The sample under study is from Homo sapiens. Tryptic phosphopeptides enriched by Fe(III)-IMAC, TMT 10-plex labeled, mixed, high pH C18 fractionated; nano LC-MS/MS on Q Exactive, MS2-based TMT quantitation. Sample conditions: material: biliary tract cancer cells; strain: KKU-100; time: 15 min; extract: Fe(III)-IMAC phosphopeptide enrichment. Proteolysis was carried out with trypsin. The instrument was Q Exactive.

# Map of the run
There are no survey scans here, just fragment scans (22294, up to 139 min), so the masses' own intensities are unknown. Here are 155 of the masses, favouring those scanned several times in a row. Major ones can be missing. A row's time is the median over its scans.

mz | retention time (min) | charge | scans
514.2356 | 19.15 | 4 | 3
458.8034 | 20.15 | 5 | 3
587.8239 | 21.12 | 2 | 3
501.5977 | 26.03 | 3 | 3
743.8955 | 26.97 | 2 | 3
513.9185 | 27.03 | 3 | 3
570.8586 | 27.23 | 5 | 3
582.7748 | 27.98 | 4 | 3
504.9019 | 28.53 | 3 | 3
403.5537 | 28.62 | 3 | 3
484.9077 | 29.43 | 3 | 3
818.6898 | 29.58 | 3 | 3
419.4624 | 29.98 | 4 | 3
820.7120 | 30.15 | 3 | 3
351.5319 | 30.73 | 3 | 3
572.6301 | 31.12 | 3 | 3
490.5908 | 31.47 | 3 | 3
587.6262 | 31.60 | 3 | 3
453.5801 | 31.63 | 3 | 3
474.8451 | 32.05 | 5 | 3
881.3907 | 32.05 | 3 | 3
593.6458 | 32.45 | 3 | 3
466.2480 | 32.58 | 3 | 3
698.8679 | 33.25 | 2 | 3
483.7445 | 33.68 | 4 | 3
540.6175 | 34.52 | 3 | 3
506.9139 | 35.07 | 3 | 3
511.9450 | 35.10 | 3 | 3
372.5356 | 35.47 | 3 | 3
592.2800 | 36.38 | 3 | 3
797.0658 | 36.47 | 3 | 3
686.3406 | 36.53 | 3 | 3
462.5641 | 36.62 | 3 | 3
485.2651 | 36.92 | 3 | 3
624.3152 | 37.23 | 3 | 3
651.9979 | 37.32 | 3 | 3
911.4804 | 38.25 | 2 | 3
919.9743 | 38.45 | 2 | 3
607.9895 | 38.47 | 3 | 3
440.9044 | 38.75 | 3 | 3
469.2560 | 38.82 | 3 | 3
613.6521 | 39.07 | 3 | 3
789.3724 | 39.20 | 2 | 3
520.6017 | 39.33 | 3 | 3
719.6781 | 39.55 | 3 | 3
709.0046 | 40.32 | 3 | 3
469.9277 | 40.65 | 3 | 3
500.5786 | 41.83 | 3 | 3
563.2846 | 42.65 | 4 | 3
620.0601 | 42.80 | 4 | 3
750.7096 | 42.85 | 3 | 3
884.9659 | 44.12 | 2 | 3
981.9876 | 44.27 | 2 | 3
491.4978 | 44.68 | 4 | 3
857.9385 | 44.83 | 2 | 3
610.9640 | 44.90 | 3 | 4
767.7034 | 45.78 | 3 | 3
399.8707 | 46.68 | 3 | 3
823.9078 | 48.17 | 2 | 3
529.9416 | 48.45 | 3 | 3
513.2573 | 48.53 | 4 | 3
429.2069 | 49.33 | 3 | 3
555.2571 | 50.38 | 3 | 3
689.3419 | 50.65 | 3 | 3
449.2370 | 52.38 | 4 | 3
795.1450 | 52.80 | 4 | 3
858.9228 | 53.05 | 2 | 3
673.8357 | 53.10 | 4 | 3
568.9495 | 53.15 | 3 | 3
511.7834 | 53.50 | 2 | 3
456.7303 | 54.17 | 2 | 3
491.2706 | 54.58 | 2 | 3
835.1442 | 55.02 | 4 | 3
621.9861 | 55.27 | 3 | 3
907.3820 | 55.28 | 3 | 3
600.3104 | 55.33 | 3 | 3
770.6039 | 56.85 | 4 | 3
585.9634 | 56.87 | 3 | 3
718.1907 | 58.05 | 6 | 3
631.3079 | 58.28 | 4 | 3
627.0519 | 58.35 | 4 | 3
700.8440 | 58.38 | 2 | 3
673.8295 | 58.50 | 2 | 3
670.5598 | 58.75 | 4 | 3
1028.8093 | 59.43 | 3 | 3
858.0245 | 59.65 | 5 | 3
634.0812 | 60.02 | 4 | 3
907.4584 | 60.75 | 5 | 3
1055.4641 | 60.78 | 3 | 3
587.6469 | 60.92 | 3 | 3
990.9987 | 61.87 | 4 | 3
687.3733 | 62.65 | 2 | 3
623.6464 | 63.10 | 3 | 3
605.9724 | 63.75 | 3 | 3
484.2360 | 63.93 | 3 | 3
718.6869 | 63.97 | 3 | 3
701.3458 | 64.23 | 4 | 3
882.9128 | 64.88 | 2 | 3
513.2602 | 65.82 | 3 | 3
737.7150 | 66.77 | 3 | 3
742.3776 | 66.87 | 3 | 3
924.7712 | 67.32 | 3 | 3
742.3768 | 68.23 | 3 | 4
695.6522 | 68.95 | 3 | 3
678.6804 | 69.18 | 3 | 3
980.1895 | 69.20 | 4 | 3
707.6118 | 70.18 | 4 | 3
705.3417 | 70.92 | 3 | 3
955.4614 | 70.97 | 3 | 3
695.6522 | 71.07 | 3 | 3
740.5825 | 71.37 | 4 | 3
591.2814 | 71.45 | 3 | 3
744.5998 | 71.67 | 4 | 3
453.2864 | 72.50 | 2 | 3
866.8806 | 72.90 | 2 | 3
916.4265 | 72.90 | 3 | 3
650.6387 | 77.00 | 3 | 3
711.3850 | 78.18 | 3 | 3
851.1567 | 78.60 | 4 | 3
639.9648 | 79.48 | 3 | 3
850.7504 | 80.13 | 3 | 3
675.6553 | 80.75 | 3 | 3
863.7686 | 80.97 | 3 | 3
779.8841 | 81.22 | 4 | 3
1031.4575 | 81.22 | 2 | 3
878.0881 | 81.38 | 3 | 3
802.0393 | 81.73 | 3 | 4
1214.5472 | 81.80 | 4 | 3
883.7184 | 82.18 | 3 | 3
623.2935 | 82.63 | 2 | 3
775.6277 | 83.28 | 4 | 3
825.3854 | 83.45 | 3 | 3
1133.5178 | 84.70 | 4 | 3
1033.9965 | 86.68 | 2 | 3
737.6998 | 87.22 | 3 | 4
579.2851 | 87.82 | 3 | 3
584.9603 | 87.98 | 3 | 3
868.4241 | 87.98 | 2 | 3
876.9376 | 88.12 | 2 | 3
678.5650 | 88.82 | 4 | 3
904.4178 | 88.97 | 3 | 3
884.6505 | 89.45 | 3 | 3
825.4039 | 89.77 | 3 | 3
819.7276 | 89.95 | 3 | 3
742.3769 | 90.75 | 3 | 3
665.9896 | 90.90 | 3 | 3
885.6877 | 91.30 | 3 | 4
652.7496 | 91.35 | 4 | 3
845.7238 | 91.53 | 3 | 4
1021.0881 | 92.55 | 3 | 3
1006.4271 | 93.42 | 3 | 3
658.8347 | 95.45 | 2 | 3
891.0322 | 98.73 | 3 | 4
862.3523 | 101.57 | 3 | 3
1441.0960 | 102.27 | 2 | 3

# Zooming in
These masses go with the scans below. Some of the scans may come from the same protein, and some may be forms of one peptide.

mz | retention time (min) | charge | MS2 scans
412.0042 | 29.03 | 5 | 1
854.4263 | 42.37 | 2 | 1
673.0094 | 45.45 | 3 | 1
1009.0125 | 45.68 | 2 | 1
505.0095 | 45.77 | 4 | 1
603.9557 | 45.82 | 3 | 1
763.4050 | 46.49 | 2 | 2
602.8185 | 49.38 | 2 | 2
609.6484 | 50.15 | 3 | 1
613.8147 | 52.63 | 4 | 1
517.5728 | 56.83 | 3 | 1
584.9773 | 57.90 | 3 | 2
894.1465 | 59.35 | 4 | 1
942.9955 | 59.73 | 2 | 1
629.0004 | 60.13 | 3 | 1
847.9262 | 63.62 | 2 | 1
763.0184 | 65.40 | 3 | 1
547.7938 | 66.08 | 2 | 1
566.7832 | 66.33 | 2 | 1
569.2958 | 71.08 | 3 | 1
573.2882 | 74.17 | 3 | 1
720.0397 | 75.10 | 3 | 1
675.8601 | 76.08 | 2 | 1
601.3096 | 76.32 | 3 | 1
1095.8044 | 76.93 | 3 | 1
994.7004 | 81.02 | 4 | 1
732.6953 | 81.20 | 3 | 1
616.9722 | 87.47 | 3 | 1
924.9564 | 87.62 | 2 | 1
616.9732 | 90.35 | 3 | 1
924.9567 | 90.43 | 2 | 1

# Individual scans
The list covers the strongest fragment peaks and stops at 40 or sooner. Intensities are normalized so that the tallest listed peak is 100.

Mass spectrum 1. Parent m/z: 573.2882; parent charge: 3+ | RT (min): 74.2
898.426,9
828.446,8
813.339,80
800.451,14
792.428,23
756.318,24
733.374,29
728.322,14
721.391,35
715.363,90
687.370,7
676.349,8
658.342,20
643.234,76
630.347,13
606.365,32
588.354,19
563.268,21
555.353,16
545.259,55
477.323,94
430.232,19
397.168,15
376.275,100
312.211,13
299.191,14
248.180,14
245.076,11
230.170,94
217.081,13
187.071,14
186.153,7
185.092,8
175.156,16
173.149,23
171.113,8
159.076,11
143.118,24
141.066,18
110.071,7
Possible identities: {"[TMT6plex]-S[Phospho]MDLGIADETK[TMT6plex]": "99%"}
Ions assigned: int(LG-CO) (143.118) | int(AD-CO) (159.076) | int(LG) (171.113) | int(AD) (187.071) | int(DE-CO) (217.081) | whole tag (230.170) | int(DE) (245.076) | y1 (376.275) | b1 (397.168) | b2-H3PO4 (430.232) | y2 (477.323) | b3-H3PO4 (545.259) | y3-H2O (588.354) | y3 (606.365) | b3 (643.234) | b4-H3PO4 (658.342) | b5-H3PO4 (715.363) | y4 (721.391) | a4 (728.322) | b4 (756.318) | y5 (792.428) | b5 (813.339) | b6-H3PO4 (828.446)

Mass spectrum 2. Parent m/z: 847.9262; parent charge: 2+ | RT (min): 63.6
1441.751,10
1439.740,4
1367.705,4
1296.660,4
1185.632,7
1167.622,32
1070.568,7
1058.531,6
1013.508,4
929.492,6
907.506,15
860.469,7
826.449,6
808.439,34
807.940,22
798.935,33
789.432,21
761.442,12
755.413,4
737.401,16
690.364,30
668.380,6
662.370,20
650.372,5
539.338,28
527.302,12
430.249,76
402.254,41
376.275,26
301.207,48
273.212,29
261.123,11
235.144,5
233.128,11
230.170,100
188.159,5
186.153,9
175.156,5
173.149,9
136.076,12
Possible identities: {"[TMT6plex]-AEPYVAS[Phospho]EYK[TMT6plex]": "99%"}
Ions assigned: immonium Y (136.076) | whole tag (230.170) | int(PY-CO) (233.128) | int(PY) (261.123) | a1 (273.212) | b1 (301.207) | y1 (376.275) | a2 (402.254) | b2 (430.249) | b3 (527.302) | y2 (539.338) | y3-H2O (650.372) | a4 (662.370) | y3 (668.380) | b4 (690.364) | y4-H3PO4 (737.401) | a5 (761.442) | b5 (789.432) | precursor-H3PO4++ (798.935) | y5-H3PO4 (808.439) | b6 (860.469) | y6-H3PO4 (907.506) | b7-H3PO4 (929.492) | b8-H3PO4 (1058.531) | y7-H3PO4 (1070.568) | y8-H3PO4 (1167.622) | y9-H3PO4 (1296.660)

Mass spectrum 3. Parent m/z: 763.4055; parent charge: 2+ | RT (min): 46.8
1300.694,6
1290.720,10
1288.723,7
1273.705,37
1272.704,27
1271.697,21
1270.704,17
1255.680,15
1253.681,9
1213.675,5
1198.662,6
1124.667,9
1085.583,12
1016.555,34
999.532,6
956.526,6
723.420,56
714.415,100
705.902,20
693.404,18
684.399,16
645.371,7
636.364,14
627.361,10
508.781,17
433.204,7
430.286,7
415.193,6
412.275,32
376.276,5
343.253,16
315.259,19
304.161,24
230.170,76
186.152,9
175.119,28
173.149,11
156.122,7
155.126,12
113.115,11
Possible identities: {"[TMT6plex]-IS[Phospho]PK[TMT6plex]EEER": "99%"}
Ions assigned: y1 (175.119) | whole tag (230.170) | y2 (304.161) | a1 (315.259) | b1 (343.253) | b2-H3PO4 (412.275) | y3-H2O (415.193) | y3 (433.204) | y6++ (508.781) | b7-H3PO4++ (627.361) | precursor-H3PO4++ (714.415) | y6-NH3 (999.532) | y6 (1016.555) | y7-H3PO4 (1085.583) | b6-H3PO4 (1124.667)

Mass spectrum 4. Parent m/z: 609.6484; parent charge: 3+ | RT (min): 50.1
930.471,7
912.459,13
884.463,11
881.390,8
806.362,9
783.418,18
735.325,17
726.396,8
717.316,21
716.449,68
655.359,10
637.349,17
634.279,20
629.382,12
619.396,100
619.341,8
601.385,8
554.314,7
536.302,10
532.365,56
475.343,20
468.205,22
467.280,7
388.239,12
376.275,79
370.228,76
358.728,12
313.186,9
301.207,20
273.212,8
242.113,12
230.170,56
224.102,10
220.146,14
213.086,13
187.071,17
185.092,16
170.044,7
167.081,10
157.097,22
Possible identities: {"[TMT6plex]-AS[Phospho]PSTAGETPSGVK[TMT6plex]": "99%"}
Ions assigned: int(GV) (157.097) | int(PS-H2O) (167.081) | int(PS) (185.092) | int(GE) (187.071) | int(PSG-H2O) (224.102) | whole tag (230.170) | int(PSG) (242.113) | a1 (273.212) | b1 (301.207) | y5++ (358.728) | b2-H3PO4 (370.228) | y1 (376.275) | b3-H3PO4 (467.280) | b2 (468.205) | y2 (475.343) | y3 (532.365) | b4-H3PO4 (554.314) | y4-H2O (601.385) | y4 (619.396) | b4-H2O (634.279) | b5-H3PO4 (655.359) | y5 (716.449) | b6-H3PO4 (726.396) | b5-H2O (735.325) | b7-H3PO4 (783.418) | b6-H2O (806.362) | b7 (881.390) | b8-H3PO4 (912.459)

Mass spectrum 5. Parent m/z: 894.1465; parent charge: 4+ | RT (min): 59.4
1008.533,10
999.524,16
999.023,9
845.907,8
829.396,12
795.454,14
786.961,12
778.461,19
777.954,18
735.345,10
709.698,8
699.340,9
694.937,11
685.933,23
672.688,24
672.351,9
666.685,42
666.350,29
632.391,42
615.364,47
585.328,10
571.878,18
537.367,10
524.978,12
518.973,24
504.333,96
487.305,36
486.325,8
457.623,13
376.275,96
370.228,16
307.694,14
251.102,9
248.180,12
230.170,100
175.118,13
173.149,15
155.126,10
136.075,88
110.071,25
Possible identities: unassigned

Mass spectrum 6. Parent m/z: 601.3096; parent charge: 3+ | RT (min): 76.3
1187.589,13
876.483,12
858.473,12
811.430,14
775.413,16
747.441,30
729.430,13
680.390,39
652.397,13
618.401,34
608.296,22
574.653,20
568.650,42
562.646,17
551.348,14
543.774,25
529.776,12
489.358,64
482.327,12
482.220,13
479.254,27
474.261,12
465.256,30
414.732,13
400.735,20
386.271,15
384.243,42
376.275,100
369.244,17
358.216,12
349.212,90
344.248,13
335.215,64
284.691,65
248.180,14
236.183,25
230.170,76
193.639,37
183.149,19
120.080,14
Possible identities: {"[TMT6plex]-RIS[Phospho]EMEEELK[TMT6plex]": "99%"}
Ions assigned: b1++ (193.639) | whole tag (230.170) | b3-H3PO4++ (284.691) | b4-H3PO4++ (349.212) | y1 (376.275) | b1 (386.271) | b5-H3PO4++ (414.732) | b6-H3PO4++ (479.254) | b2-NH3 (482.327) | y2 (489.358) | b7-H3PO4++ (543.774) | precursor-H3PO4+++ (568.650) | b8-H3PO4++ (608.296) | y3 (618.401) | y4-H2O (729.430) | y4 (747.441) | y5-H2O (858.473) | y5 (876.483)

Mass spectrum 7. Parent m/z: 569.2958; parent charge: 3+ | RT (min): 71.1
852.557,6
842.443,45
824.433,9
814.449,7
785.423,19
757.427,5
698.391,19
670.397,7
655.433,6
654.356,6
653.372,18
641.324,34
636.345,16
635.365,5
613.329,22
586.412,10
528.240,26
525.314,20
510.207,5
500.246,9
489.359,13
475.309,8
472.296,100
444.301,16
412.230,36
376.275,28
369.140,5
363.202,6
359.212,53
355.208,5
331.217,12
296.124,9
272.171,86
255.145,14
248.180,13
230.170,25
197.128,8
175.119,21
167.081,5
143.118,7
Possible identities: {"[TMT6plex]-ELPESGIQLGT[Phospho]PR": "99%"}
Ions assigned: y1 (175.119) | whole tag (230.170) | y2-NH3 (255.145) | y2 (272.171) | a1 (331.217) | y3-H3PO4 (355.208) | b1 (359.212) | y4-H3PO4 (412.230) | a2 (444.301) | b2 (472.296) | y4 (510.207) | y5-H3PO4 (525.314) | y6-H3PO4 (653.372) | a4 (670.397) | b4 (698.391) | a5 (757.427) | b5 (785.423) | a6 (814.449) | b6-H2O (824.433) | b6 (842.443)

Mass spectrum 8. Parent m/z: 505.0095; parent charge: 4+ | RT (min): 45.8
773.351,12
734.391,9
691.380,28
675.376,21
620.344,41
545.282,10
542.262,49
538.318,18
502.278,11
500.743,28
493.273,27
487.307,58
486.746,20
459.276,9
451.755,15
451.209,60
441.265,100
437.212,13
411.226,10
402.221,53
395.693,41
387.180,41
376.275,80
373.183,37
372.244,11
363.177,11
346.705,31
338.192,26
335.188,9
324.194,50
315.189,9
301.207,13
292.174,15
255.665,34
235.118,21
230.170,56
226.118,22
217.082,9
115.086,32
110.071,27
Possible identities: {"[TMT6plex]-AAS[Phospho]PHQVTPQADEK[TMT6plex]": "99%"}
Ions assigned: immonium H (110.071) | int(PQ) (226.118) | whole tag (230.170) | int(PH) (235.118) | b1 (301.207) | b5-H3PO4++ (338.192) | int(PHQ) (363.177) | b2 (372.244) | y1 (376.275) | b5++ (387.180) | b6-H3PO4++ (402.221) | b3-H3PO4 (441.265) | b6++ (451.209) | b7-H3PO4++ (451.755) | y2-H2O (487.307) | b7++ (500.743) | b8-H3PO4++ (502.278) | b4-H3PO4 (538.318) | b8-H2O++ (542.262) | y3 (620.344) | b5-H3PO4 (675.376) | y4 (691.380) | b5 (773.351)

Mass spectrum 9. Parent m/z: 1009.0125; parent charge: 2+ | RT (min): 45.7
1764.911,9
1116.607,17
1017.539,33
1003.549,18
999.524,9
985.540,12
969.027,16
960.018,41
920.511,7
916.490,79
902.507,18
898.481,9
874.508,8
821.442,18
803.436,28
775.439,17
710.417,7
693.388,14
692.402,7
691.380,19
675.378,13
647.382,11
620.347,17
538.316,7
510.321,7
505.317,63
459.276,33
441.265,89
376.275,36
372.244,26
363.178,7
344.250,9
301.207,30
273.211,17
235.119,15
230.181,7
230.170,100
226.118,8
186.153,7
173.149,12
The same neutral mass as scan 8, in a different charge state and at about the same time. Shared peaks include that scan's b1, b2, y1, y3 and y4.
Possible identities: {"[TMT6plex]-AAS[Phospho]PHQVTPQADEK[TMT6plex]": "50%", "[TMT6plex]-AASPHQVT[Phospho]PQADEK[TMT6plex]": "45%"}
Localization is not certain.
Ions assigned, assuming the first: int(PQ) (226.118) | whole tag (230.170) | int(PH) (235.119) | a1 (273.211) | b1 (301.207) | a2 (344.250) | int(PHQ) (363.178) | b2 (372.244) | y1 (376.275) | b3-H3PO4 (441.265) | y2 (505.317) | b4-H3PO4 (538.316) | y3 (620.347) | b5-H3PO4 (675.378) | y4 (691.380) | b6-H3PO4 (803.436) | y6-H2O (898.481) | b7-H3PO4 (902.507) | y6 (916.490) | precursor-H3PO4++ (960.018) | y7-H2O (999.524) | b8-H3PO4 (1003.549) | y7 (1017.539) | y8 (1116.607)

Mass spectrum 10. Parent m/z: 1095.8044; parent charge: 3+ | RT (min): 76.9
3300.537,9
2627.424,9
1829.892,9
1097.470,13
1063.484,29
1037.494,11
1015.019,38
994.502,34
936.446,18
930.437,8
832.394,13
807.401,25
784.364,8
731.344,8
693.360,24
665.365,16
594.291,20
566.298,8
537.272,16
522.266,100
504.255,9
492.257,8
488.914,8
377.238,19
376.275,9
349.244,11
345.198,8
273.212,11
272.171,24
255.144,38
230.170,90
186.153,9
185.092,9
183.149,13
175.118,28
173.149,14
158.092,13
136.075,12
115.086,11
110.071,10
Possible identities: {"[TMT6plex]-FC[Carbamidomethyl]GVNETENEDNTNRDS[Phospho]PIFDYSPR": "90%", "[TMT6plex]-FC[Carbamidomethyl]GVNETENEDNT[Phospho]NRDSPIFDYSPR": "10%"}
Localization is not certain.
Ions assigned, assuming the first: immonium Y (136.075) | y1-NH3 (158.092) | y1 (175.118) | int(SP) (185.092) | whole tag (230.170) | y2-NH3 (255.144) | y2 (272.171) | a1 (349.244) | b1 (377.238) | y4-H2O (504.255) | y4 (522.266) | b2 (537.272) | a3 (566.298) | b3 (594.291) | a4 (665.365) | b4 (693.360) | y6 (784.364) | b5 (807.401) | y14-H3PO4++ (832.394) | b6 (936.446) | y8 (994.502) | b7 (1037.494) | b17-H3PO4++ (1097.470)

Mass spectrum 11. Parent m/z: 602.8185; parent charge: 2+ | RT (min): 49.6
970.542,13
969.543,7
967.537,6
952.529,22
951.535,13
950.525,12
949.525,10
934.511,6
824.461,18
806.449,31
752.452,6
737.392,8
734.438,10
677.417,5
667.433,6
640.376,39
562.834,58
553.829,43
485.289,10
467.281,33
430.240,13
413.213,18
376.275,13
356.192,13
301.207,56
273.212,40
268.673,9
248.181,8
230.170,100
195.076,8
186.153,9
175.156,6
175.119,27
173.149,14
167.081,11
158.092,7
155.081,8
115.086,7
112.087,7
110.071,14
Possible identities: {"[TMT6plex]-APS[Phospho]PLGPTR": "99%"}
Ions assigned: immonium R-NH3 (112.087) | int(GP) (155.081) | y1-NH3 (158.092) | y1 (175.119) | whole tag (230.170) | a1 (273.212) | b1 (301.207) | y3-NH3 (356.192) | y4-NH3 (413.213) | y4 (430.240) | b3-H3PO4 (467.281) | precursor-H3PO4++ (553.829) | y6 (640.376) | b5-H3PO4 (677.417) | b6-H3PO4 (734.438) | y8-H3PO4 (806.449)

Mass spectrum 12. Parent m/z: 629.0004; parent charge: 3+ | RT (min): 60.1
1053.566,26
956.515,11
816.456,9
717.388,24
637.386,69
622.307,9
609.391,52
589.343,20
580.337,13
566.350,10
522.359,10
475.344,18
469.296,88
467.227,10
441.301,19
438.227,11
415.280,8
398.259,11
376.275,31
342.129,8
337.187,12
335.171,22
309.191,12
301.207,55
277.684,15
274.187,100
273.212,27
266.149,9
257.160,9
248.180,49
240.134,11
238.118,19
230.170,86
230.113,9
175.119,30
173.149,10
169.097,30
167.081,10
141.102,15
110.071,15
Possible identities: {"[TMT6plex]-APAPAPPGT[Phospho]VTQVDVR": "99%"}
Ions assigned: int(PA-CO) (141.102) | int(PA) (169.097) | y1 (175.119) | int(TQ) (230.113) | whole tag (230.170) | int(APA) (240.134) | y2-NH3 (257.160) | int(PAP) (266.149) | a1 (273.212) | y2 (274.187) | b1 (301.207) | int(PAPA) (337.187) | b2 (398.259) | a3 (441.301) | b3 (469.296) | b4 (566.350) | a5 (609.391) | b5 (637.386) | y6 (717.388) | y7 (816.456) | y9-H3PO4 (956.515) | y10-H3PO4 (1053.566)

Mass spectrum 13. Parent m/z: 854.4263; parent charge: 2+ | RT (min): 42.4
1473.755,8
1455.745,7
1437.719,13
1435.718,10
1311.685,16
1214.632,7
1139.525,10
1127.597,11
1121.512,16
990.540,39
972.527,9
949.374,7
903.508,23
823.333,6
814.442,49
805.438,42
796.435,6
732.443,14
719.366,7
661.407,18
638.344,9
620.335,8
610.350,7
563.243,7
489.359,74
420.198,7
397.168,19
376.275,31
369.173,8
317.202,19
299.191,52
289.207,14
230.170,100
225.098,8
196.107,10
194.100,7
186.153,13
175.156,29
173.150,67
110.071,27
Possible identities: {"[TMT6plex]-S[Phospho]PSHSGNAGDLK[TMT6plex]": "99%"}
Ions assigned: immonium H (110.071) | int(SH) (225.098) | whole tag (230.170) | a1 (369.173) | y1 (376.275) | b1 (397.168) | y2 (489.359) | b3-H2O (563.243) | b4-H3PO4 (620.335) | y4 (661.407) | y5 (732.443) | precursor-H3PO4++ (805.438) | y7 (903.508) | y8-H2O (972.527) | y8 (990.540) | b10-H3PO4 (1121.512) | y9 (1127.597) | y10 (1214.632) | y11 (1311.685)

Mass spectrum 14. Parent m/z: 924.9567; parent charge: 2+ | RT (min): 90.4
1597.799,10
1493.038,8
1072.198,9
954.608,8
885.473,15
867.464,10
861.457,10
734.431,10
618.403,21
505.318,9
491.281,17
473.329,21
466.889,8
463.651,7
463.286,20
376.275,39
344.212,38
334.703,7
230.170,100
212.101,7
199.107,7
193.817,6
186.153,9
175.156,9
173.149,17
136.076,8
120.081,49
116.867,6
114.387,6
Possible identities: {"[TMT6plex]-NFSS[Phospho]EIEDLEK[TMT6plex]": "50%", "[TMT6plex]-NFS[Phospho]SEIEDLEK[TMT6plex]": "45%"}
Localization is not certain.
Ions assigned, assuming the first: immonium F (120.081) | whole tag (230.170) | b1 (344.212) | y1 (376.275) | a2 (463.286) | b2 (491.281) | y2 (505.318) | y3 (618.403)

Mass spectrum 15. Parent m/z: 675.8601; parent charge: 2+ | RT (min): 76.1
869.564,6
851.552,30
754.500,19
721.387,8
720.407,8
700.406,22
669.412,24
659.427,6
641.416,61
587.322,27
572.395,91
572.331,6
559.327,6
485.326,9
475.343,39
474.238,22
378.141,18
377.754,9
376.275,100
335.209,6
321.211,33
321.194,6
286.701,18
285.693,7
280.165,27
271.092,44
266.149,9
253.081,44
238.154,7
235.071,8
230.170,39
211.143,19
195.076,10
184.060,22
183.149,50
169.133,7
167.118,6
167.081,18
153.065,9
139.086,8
Possible identities: no reliable match

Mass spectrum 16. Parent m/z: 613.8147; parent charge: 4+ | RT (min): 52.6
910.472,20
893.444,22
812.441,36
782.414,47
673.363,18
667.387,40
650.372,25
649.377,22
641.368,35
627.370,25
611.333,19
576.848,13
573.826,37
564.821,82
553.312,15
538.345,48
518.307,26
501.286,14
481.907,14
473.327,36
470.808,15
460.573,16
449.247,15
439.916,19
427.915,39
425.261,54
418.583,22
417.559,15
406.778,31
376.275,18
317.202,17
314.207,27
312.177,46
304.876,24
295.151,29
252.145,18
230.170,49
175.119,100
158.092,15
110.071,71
Possible identities: {"[TMT6plex]-RK[TMT6plex]S[Phospho]QM[Oxidation]EEVQDELIHR": "99%"}
Ions assigned: immonium H (110.071) | y1-NH3 (158.092) | y1 (175.119) | whole tag (230.170) | y2-NH3 (295.151) | y2 (312.177) | b3-H3PO4++ (406.778) | y3 (425.261) | b4-H3PO4++ (470.808) | b7+++ (481.907) | y4 (538.345) | y5-H2O (649.377) | y5 (667.387) | b7-H3PO4++ (673.363) | y6 (782.414) | y7 (910.472)

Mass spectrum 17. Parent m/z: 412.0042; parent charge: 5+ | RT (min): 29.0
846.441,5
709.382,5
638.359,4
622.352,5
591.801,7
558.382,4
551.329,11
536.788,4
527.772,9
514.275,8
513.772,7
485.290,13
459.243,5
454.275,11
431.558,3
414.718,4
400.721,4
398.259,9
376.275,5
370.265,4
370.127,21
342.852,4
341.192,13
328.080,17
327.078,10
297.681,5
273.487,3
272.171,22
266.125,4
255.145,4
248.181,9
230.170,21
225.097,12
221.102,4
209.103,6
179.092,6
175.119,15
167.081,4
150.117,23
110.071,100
Possible identities: unknown

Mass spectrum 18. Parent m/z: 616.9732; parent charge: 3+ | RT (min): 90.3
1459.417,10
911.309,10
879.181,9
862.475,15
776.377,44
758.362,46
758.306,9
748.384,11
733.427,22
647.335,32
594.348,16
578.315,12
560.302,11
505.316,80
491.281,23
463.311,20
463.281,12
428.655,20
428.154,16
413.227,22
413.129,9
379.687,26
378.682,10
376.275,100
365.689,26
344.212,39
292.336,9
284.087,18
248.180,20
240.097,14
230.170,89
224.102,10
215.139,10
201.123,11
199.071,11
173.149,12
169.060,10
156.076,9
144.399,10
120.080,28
Possible identities: {"[TMT6plex]-NFSS[Phospho]EIEDLEK[TMT6plex]": "95%"}
Ions assigned: immonium F (120.080) | whole tag (230.170) | b1 (344.212) | y1 (376.275) | a2 (463.281) | b2 (491.281) | y2 (505.316) | b3-H2O (560.302) | b3 (578.315) | b4-H3PO4 (647.335) | y4 (733.427) | b5-H3PO4 (776.377) | y5 (862.475)

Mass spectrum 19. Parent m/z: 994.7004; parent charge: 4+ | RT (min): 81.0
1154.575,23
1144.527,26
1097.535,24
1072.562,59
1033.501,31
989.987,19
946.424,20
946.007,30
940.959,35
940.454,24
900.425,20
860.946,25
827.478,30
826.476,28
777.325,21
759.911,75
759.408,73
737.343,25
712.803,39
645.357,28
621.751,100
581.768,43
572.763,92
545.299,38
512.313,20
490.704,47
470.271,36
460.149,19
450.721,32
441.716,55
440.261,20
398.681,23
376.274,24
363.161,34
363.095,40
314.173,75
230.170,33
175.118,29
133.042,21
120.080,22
Possible identities: {"[TMT6plex]-RGS[Phospho]DASDFDIS[Phospho]EIQSVC[Carbamidomethyl]SDVETVPQTHRPTPR": "45%", "[TMT6plex]-RGS[Phospho]DASDFDISEIQS[Phospho]VC[Carbamidomethyl]SDVETVPQTHRPTPR": "25%", "[TMT6plex]-RGS[Phospho]DAS[Phospho]DFDISEIQSVC[Carbamidomethyl]SDVETVPQTHRPTPR": "15%"}
Localization is not certain.
Ions assigned, assuming the first: immonium F (120.080) | immonium C(cam) (133.042) | y1 (175.118) | whole tag (230.170) | b4-H3PO4++ (314.173) | int(C[Carbamidomethyl]SD) (363.095) | b4++ (363.161) | b5++ (398.681) | b7-H3PO4++ (450.721) | y4 (470.271) | b7-H2O++ (490.704) | b3-H3PO4 (512.313) | y9++ (545.299) | b9-H3PO4++ (581.768) | b9-H2O++ (621.751) | y11++ (645.357) | y13++ (759.408) | y13++ M+1 (759.911) | b7-H3PO4 (900.425) | y16++ (940.454) | y16++ M+1 (940.959) | y17++ (989.987) | y18++ (1033.501) | y9-NH3 (1072.562) | y19++ (1097.535)

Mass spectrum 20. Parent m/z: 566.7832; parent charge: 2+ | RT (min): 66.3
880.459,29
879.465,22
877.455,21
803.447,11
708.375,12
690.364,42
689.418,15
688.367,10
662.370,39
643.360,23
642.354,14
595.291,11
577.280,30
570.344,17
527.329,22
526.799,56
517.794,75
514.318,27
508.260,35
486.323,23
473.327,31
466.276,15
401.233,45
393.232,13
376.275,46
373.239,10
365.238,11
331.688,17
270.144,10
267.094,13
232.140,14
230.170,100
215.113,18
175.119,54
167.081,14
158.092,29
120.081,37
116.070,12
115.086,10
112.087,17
Possible identities: {"[TMT6plex]-YDS[Phospho]LLGR": "99%"}
Ions assigned: immonium R-NH3 (112.087) | y1-NH3 (158.092) | y1 (175.119) | y2-NH3 (215.113) | whole tag (230.170) | y2 (232.140) | a1 (365.238) | b1 (393.232) | b2 (508.260) | precursor-H3PO4++ (517.794) | y5-H3PO4 (527.329) | b3-H3PO4 (577.280) | y6-H3PO4 (642.354) | b4-H3PO4 (690.364) | b5-H3PO4 (803.447)

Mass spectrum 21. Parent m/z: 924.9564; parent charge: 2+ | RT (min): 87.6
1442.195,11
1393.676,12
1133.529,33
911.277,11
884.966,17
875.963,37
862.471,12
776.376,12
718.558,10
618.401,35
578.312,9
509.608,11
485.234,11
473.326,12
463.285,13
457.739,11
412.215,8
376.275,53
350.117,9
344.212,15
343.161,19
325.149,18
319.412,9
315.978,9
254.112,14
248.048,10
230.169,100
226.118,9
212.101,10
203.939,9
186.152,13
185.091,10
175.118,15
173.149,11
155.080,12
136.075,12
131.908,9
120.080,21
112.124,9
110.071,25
The same neutral mass as scan 18, at another charge, but 3 min earlier. Recurring here: scan 18's b1, b3, y1 and y5.
Possible identities: {"[TMT6plex]-NFSS[Phospho]EIEDLEK[TMT6plex]": "95%"}
Ions assigned: immonium F (120.080) | whole tag (230.169) | b1 (344.212) | y1 (376.275) | a2 (463.285) | b3 (578.312) | y3 (618.401) | b5-H3PO4 (776.376) | y5 (862.471) | precursor-H3PO4++ (875.963) | b8-H3PO4 (1133.529)

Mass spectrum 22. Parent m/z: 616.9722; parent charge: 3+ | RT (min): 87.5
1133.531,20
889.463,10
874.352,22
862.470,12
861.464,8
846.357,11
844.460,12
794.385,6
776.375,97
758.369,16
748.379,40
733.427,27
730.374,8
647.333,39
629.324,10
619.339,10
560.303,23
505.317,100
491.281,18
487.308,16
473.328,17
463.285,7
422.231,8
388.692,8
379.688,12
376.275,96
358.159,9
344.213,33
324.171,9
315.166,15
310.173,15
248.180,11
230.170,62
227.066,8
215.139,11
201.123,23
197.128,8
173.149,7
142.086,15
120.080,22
Same precursor as scan 18, but 3 min earlier. A modification may sit on another residue here, which would move the fragments between the two sites. Shared peaks include that scan's b1, b2, y1, y2, y4 and y5.
Possible identities: {"[TMT6plex]-NFS[Phospho]SEIEDLEK[TMT6plex]": "85%", "[TMT6plex]-NFSS[Phospho]EIEDLEK[TMT6plex]": "15%"}
Localization is not certain.
Ions assigned, assuming the first: immonium F (120.080) | whole tag (230.170) | b1 (344.213) | int(IED) (358.159) | y1 (376.275) | a2 (463.285) | y2-H2O (487.308) | b2 (491.281) | y2 (505.317) | b3-H3PO4 (560.303) | b4-H3PO4 (647.333) | y4 (733.427) | b5-H3PO4 (776.375) | y5-H2O (844.460) | a5 (846.357) | y5 (862.470) | b5 (874.352) | b6-H3PO4 (889.463) | b8-H3PO4 (1133.531)

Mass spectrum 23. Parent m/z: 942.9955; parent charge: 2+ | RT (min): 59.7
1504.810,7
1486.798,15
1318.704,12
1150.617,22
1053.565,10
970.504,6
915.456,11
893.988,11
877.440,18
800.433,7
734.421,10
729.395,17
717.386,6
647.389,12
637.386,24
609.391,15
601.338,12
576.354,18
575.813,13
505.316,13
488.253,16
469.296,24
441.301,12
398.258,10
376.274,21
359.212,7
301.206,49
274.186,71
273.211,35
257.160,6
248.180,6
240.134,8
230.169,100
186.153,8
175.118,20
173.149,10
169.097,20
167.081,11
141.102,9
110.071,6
The same neutral mass as scan 12, in a different charge state and at about the same time. The peaks in common include that scan's b1, b2, b3, b5, y1, y2 and y6.
Possible identities: {"[TMT6plex]-APAPAPPGT[Phospho]VTQVDVR": "95%"}
Ions assigned: int(PA-CO) (141.102) | int(PA) (169.097) | y1 (175.118) | whole tag (230.169) | int(APA) (240.134) | y2-NH3 (257.160) | a1 (273.211) | y2 (274.186) | b1 (301.206) | b2 (398.258) | a3 (441.301) | b3 (469.296) | y11-H3PO4++ (575.813) | a5 (609.391) | b5 (637.386) | y6 (717.386) | y10-H3PO4 (1053.565) | y11-H3PO4 (1150.617) | y13-H3PO4 (1318.704) | y15-H3PO4 (1486.798)

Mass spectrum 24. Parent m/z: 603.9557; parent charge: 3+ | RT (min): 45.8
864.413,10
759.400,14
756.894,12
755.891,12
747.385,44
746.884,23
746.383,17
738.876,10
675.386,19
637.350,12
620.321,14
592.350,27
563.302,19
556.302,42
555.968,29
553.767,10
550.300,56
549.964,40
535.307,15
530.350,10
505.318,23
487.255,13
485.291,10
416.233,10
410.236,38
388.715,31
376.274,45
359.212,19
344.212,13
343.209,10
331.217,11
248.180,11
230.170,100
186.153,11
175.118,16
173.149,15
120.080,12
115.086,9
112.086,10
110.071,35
Possible identities: {"[TMT6plex]-EGFGRQS[Phospho]M[Oxidation]SEK[TMT6plex]": "99%"}
Ions assigned: immonium R-NH3 (112.086) | immonium F (120.080) | whole tag (230.170) | a1 (331.217) | b1 (359.212) | y1 (376.274) | b5++ (388.715) | b2 (416.233) | b7-H3PO4++ (487.255) | y2 (505.318) | a3 (535.307) | b3 (563.302) | y3 (592.350) | b4 (620.321) | y4-CH4SO (675.386) | b5-NH3 (759.400)

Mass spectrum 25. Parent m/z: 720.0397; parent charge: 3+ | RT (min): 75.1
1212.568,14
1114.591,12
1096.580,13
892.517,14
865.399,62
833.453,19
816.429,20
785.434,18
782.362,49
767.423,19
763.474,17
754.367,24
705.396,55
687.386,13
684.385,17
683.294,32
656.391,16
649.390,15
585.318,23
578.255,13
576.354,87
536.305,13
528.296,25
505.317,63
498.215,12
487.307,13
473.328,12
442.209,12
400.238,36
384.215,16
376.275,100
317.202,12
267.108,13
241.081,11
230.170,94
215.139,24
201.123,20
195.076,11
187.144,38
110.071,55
Possible identities: {"[TMT6plex]-ST[Phospho]QGVTLTDLQEAEK[TMT6plex]": "95%"}
Ions assigned: int(TL-CO) (187.144) | int(VT) (201.123) | int(TL) (215.139) | whole tag (230.170) | b1 (317.202) | y1 (376.275) | b2-H3PO4 (400.238) | y2-H2O (487.307) | b2 (498.215) | y2 (505.317) | b3-H3PO4 (528.296) | y3 (576.354) | b4-H3PO4 (585.318) | b4 (683.294) | b5-H3PO4 (684.385) | y4-H2O (687.386) | y4 (705.396) | a5 (754.367) | b5 (782.362) | b6-H3PO4 (785.434) | y5-NH3 (816.429) | y5 (833.453) | b6-H2O (865.399) | b9-H3PO4 (1114.591) | b9 (1212.568)

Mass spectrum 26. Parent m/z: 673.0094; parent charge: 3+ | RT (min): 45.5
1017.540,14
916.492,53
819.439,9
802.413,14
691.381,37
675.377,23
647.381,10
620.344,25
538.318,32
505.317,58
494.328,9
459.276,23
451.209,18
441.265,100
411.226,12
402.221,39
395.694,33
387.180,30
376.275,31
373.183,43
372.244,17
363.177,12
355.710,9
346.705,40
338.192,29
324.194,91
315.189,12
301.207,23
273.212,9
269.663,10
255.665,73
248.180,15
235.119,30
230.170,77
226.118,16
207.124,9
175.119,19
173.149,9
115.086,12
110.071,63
Same neutral mass as scan 8, at another charge and at about the same time. Shared peaks include scan 8's b1, b2, b5++, b6++, y1, y3 and y4.
Possible identities: {"[TMT6plex]-AAS[Phospho]PHQVTPQADEK[TMT6plex]": "99%"}
Ions assigned: immonium H (110.071) | int(PH-CO) (207.124) | int(PQ) (226.118) | whole tag (230.170) | int(PH) (235.119) | a1 (273.212) | b1 (301.207) | b5-H3PO4++ (338.192) | int(PHQ) (363.177) | b2 (372.244) | y1 (376.275) | b5++ (387.180) | b6-H3PO4++ (402.221) | b3-H3PO4 (441.265) | b6++ (451.209) | y2 (505.317) | b4-H3PO4 (538.318) | y3 (620.344) | b5-H3PO4 (675.377) | y4 (691.381) | y5-NH3 (802.413) | y5 (819.439) | y6 (916.492) | y7 (1017.540)

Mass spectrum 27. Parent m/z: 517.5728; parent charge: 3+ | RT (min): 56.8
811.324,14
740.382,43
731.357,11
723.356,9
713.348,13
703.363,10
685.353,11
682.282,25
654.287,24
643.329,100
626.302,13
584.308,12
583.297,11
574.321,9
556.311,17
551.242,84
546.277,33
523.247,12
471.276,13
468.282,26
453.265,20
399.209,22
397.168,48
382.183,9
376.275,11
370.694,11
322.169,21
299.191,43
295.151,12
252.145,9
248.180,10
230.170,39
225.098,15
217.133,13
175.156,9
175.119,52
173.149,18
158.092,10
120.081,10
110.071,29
Possible identities: {"[TMT6plex]-S[Phospho]PGMEPPFSHR": "99%"}
Ions assigned: immonium H (110.071) | immonium F (120.081) | y1-NH3 (158.092) | y1 (175.119) | int(SH) (225.098) | whole tag (230.170) | y2-NH3 (295.151) | y5++ (322.169) | y6++ (370.694) | y3-NH3 (382.183) | b1 (397.168) | y3 (399.209) | b3-H3PO4 (453.265) | a3 (523.247) | y4 (546.277) | b3 (551.242) | b4-H3PO4 (584.308) | y5-NH3 (626.302) | y5 (643.329) | a4 (654.287) | b4 (682.282) | b5-H3PO4 (713.348) | y6-NH3 (723.356) | y6 (740.382) | b5 (811.324)

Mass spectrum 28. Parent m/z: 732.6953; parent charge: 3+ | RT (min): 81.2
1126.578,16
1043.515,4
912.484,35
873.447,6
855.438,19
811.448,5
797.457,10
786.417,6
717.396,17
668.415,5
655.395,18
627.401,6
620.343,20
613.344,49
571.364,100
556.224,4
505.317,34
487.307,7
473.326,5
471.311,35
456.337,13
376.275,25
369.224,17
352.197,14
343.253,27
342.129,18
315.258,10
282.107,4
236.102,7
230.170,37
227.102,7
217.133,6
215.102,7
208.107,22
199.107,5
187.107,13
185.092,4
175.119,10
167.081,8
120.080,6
Possible identities: {"[TMT6plex]-LLDPEDVDVSS[Phospho]PDEK[TMT6plex]": "90%", "[TMT6plex]-LLDPEDVDVS[Phospho]SPDEK[TMT6plex]": "10%"}
Localization is not certain.
Ions assigned, assuming the first: int(VS) (187.107) | int(PE-CO) (199.107) | int(DV) (215.102) | int(PE) (227.102) | whole tag (230.170) | a1 (315.258) | int(DPE) (342.129) | b1 (343.253) | y1 (376.275) | b2 (456.337) | y2-H2O (487.307) | y2 (505.317) | int(PEDVD) (556.224) | b3 (571.364) | y3 (620.343) | b4 (668.415) | y4 (717.396) | y5-H3PO4 (786.417) | b5 (797.457) | y6-H3PO4 (873.447) | b6 (912.484) | b8 (1126.578)

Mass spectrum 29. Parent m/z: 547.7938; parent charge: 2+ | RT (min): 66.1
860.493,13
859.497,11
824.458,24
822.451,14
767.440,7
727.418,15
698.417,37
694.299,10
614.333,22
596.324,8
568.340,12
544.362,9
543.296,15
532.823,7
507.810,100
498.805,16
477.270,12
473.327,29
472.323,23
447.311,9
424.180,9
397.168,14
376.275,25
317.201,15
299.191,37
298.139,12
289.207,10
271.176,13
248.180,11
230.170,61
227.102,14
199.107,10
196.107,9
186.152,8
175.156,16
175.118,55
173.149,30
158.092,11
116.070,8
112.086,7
Possible identities: {"[TMT6plex]-S[Phospho]EPALLR": "65%", "[TMT6plex]-S[Phospho]PEALLR": "20%", "[TMT6plex]-S[Phospho]PELLAR": "10%"}
Ions assigned, assuming the first: immonium R-NH3 (112.086) | y1-NH3 (158.092) | y1 (175.118) | whole tag (230.170) | y2-NH3 (271.176) | int(EPA) (298.139) | b1 (397.168) | y4 (472.323) | precursor-H3PO4++ (498.805) | b4-H3PO4 (596.324) | b4 (694.299) | y6 (698.417)

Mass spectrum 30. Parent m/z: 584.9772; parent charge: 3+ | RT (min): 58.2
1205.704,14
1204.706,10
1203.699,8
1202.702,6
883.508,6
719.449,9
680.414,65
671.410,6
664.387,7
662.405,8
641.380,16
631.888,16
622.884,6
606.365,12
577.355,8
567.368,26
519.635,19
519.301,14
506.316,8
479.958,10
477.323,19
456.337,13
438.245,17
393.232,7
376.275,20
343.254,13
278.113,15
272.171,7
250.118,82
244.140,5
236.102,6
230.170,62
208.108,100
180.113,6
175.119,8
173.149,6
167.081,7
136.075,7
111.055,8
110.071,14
Possible identities: {"[Acetyl]-SS[Phospho]PPEGK[TMT6plex]LETK[TMT6plex]": "85%", "[Acetyl]-S[Phospho]SPPEGK[TMT6plex]LETK[TMT6plex]": "10%"}
Localization is not certain.
Ions assigned, assuming the first: whole tag (230.170) | y1 (376.275) | y2 (477.323) | y6++ (567.368) | y3 (606.365) | y7-H2O++ (622.884) | y7++ (631.888) | int(PEGK[TMT6plex]) (641.380) | y8-H2O++ (671.410) | y8++ (680.414) | y4 (719.449) | int(PEGK[TMT6plex]LE) (883.508)

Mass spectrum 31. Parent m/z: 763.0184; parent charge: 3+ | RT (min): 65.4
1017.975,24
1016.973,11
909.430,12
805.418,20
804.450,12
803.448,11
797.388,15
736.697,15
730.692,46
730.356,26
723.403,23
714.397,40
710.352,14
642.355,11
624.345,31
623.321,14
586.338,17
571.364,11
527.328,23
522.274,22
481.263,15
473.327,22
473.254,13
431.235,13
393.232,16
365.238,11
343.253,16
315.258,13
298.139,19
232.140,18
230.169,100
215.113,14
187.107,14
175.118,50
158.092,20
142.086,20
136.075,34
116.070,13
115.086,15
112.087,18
Against scan 20, the neutral mass is about 1154.48 Da heavier. Shared peaks include scan 20's b1, y1 and y2.
Possible identities: {"[TMT6plex]-YETSSTSAGDRYDS[Phospho]LLGR": "99%"}
Ions assigned: immonium R-NH3 (112.087) | immonium Y (136.075) | y1-NH3 (158.092) | y1 (175.118) | y2-NH3 (215.113) | whole tag (230.169) | y2 (232.140) | a1 (365.238) | b1 (393.232) | y8-H3PO4++ (481.263) | b2 (522.274) | y5-H3PO4 (527.328) | b3 (623.321) | y6-H3PO4 (642.355) | b4 (710.352) | precursor-H3PO4+++ (730.356) | precursor-H3PO4+++ M+1 (730.692) | b5 (797.388) | y7-H3PO4 (805.418)

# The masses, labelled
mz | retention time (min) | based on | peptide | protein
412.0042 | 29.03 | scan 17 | unassigned | -
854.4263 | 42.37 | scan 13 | [TMT6plex]-S[Phospho]PSHSGNAGDLK[TMT6plex] | BICC1
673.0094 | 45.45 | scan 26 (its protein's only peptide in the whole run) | [TMT6plex]-AAS[Phospho]PHQVTPQADEK[TMT6plex] | NSD1 (rests on one peptide)
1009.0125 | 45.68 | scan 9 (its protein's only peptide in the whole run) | [TMT6plex]-AAS[Phospho]PHQVTPQADEK[TMT6plex] (site uncertain) | NSD1 (rests on one peptide)
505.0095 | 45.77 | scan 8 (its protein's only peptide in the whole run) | [TMT6plex]-AAS[Phospho]PHQVTPQADEK[TMT6plex] | NSD1 (rests on one peptide)
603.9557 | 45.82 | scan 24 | [TMT6plex]-EGFGRQS[Phospho]M[Oxidation]SEK[TMT6plex] | PARD3
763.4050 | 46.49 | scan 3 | [TMT6plex]-IS[Phospho]PK[TMT6plex]EEER | PPP1R12A
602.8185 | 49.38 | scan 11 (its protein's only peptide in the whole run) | [TMT6plex]-APS[Phospho]PLGPTR | FAAP100 (rests on one peptide)
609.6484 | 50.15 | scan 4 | [TMT6plex]-AS[Phospho]PSTAGETPSGVK[TMT6plex] | EIF2B4
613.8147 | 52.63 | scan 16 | [TMT6plex]-RK[TMT6plex]S[Phospho]QM[Oxidation]EEVQDELIHR | EPS8
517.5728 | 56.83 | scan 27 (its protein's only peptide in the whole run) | [TMT6plex]-S[Phospho]PGMEPPFSHR | TEP1 (rests on one peptide)
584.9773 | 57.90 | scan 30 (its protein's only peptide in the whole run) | [Acetyl]-SS[Phospho]PPEGK[TMT6plex]LETK[TMT6plex] (site uncertain) | DAP (rests on one peptide)
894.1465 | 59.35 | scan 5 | unassigned | -
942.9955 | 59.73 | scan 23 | [TMT6plex]-APAPAPPGT[Phospho]VTQVDVR | EPS8
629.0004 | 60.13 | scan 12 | [TMT6plex]-APAPAPPGT[Phospho]VTQVDVR | EPS8
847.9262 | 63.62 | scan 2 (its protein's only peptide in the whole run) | [TMT6plex]-AEPYVAS[Phospho]EYK[TMT6plex] | DOCK9 (rests on one peptide)
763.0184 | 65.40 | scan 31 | [TMT6plex]-YETSSTSAGDRYDS[Phospho]LLGR | PPP1R12A
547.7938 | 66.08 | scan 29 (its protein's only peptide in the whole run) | [TMT6plex]-S[Phospho]EPALLR (uncertain) | FHIP1B, if the peptide is right (rests on one peptide)
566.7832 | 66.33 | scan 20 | [TMT6plex]-YDS[Phospho]LLGR | PPP1R12A
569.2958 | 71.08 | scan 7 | [TMT6plex]-ELPESGIQLGT[Phospho]PR | EIF2B4
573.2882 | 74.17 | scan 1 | [TMT6plex]-S[Phospho]MDLGIADETK[TMT6plex] | PARD3
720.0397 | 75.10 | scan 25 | [TMT6plex]-ST[Phospho]QGVTLTDLQEAEK[TMT6plex] | PPP1R12A
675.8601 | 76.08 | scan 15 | unassigned | -
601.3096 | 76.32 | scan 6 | [TMT6plex]-RIS[Phospho]EMEEELK[TMT6plex] | PPP1R12A
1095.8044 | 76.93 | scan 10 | [TMT6plex]-FC[Carbamidomethyl]GVNETENEDNTNRDS[Phospho]PIFDYSPR (site uncertain) | DST
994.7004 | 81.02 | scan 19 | [TMT6plex]-RGS[Phospho]DASDFDIS[Phospho]EIQSVC[Carbamidomethyl]SDVETVPQTHRPTPR (site uncertain) | DST
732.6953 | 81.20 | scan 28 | [TMT6plex]-LLDPEDVDVSS[Phospho]PDEK[TMT6plex] (site uncertain) | DST
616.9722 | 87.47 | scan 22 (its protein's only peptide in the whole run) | [TMT6plex]-NFS[Phospho]SEIEDLEK[TMT6plex] (site uncertain) | MIER3 (rests on one peptide)
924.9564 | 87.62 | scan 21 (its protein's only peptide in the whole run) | [TMT6plex]-NFSS[Phospho]EIEDLEK[TMT6plex] | MIER3 (rests on one peptide)
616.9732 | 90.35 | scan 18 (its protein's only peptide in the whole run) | [TMT6plex]-NFSS[Phospho]EIEDLEK[TMT6plex] | MIER3 (rests on one peptide)
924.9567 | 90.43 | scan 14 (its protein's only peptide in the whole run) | [TMT6plex]-NFSS[Phospho]EIEDLEK[TMT6plex] (site uncertain) | MIER3 (rests on one peptide)

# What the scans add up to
- Scans 1 and 24: 2 peptides of Partitioning defective 3 homolog (PARD3, Q8TEW0). These scans cover residues 821-831 and 852-862 of its 1356 residues.
- Scans 3, 6, 20, 25 and 31: 5 peptides of Protein phosphatase 1 regulatory subunit 12A (PPP1R12A, O14974). These scans cover residues 421-428, 695-709, 890-907 and 993-1002 of its 1030 residues.
- Scans 4 and 7: 2 peptides of Translation initiation factor eIF2B subunit delta (EIF2B4, Q9UI10). These scans cover residues 76-88 and 129-142 of its 523 residues.
- Scans 10, 19 and 28: 3 peptides of Dystonin (DST, Q03001). These scans cover residues 227-241, 2199-2223 and 7508-7539 of its 7570 residues.
- Scans 12, 16 and 23: 2 peptides of Epidermal growth factor receptor kinase substrate 8 (EPS8, Q12929). These scans cover residues 215-230 and 683-697 of its 822 residues.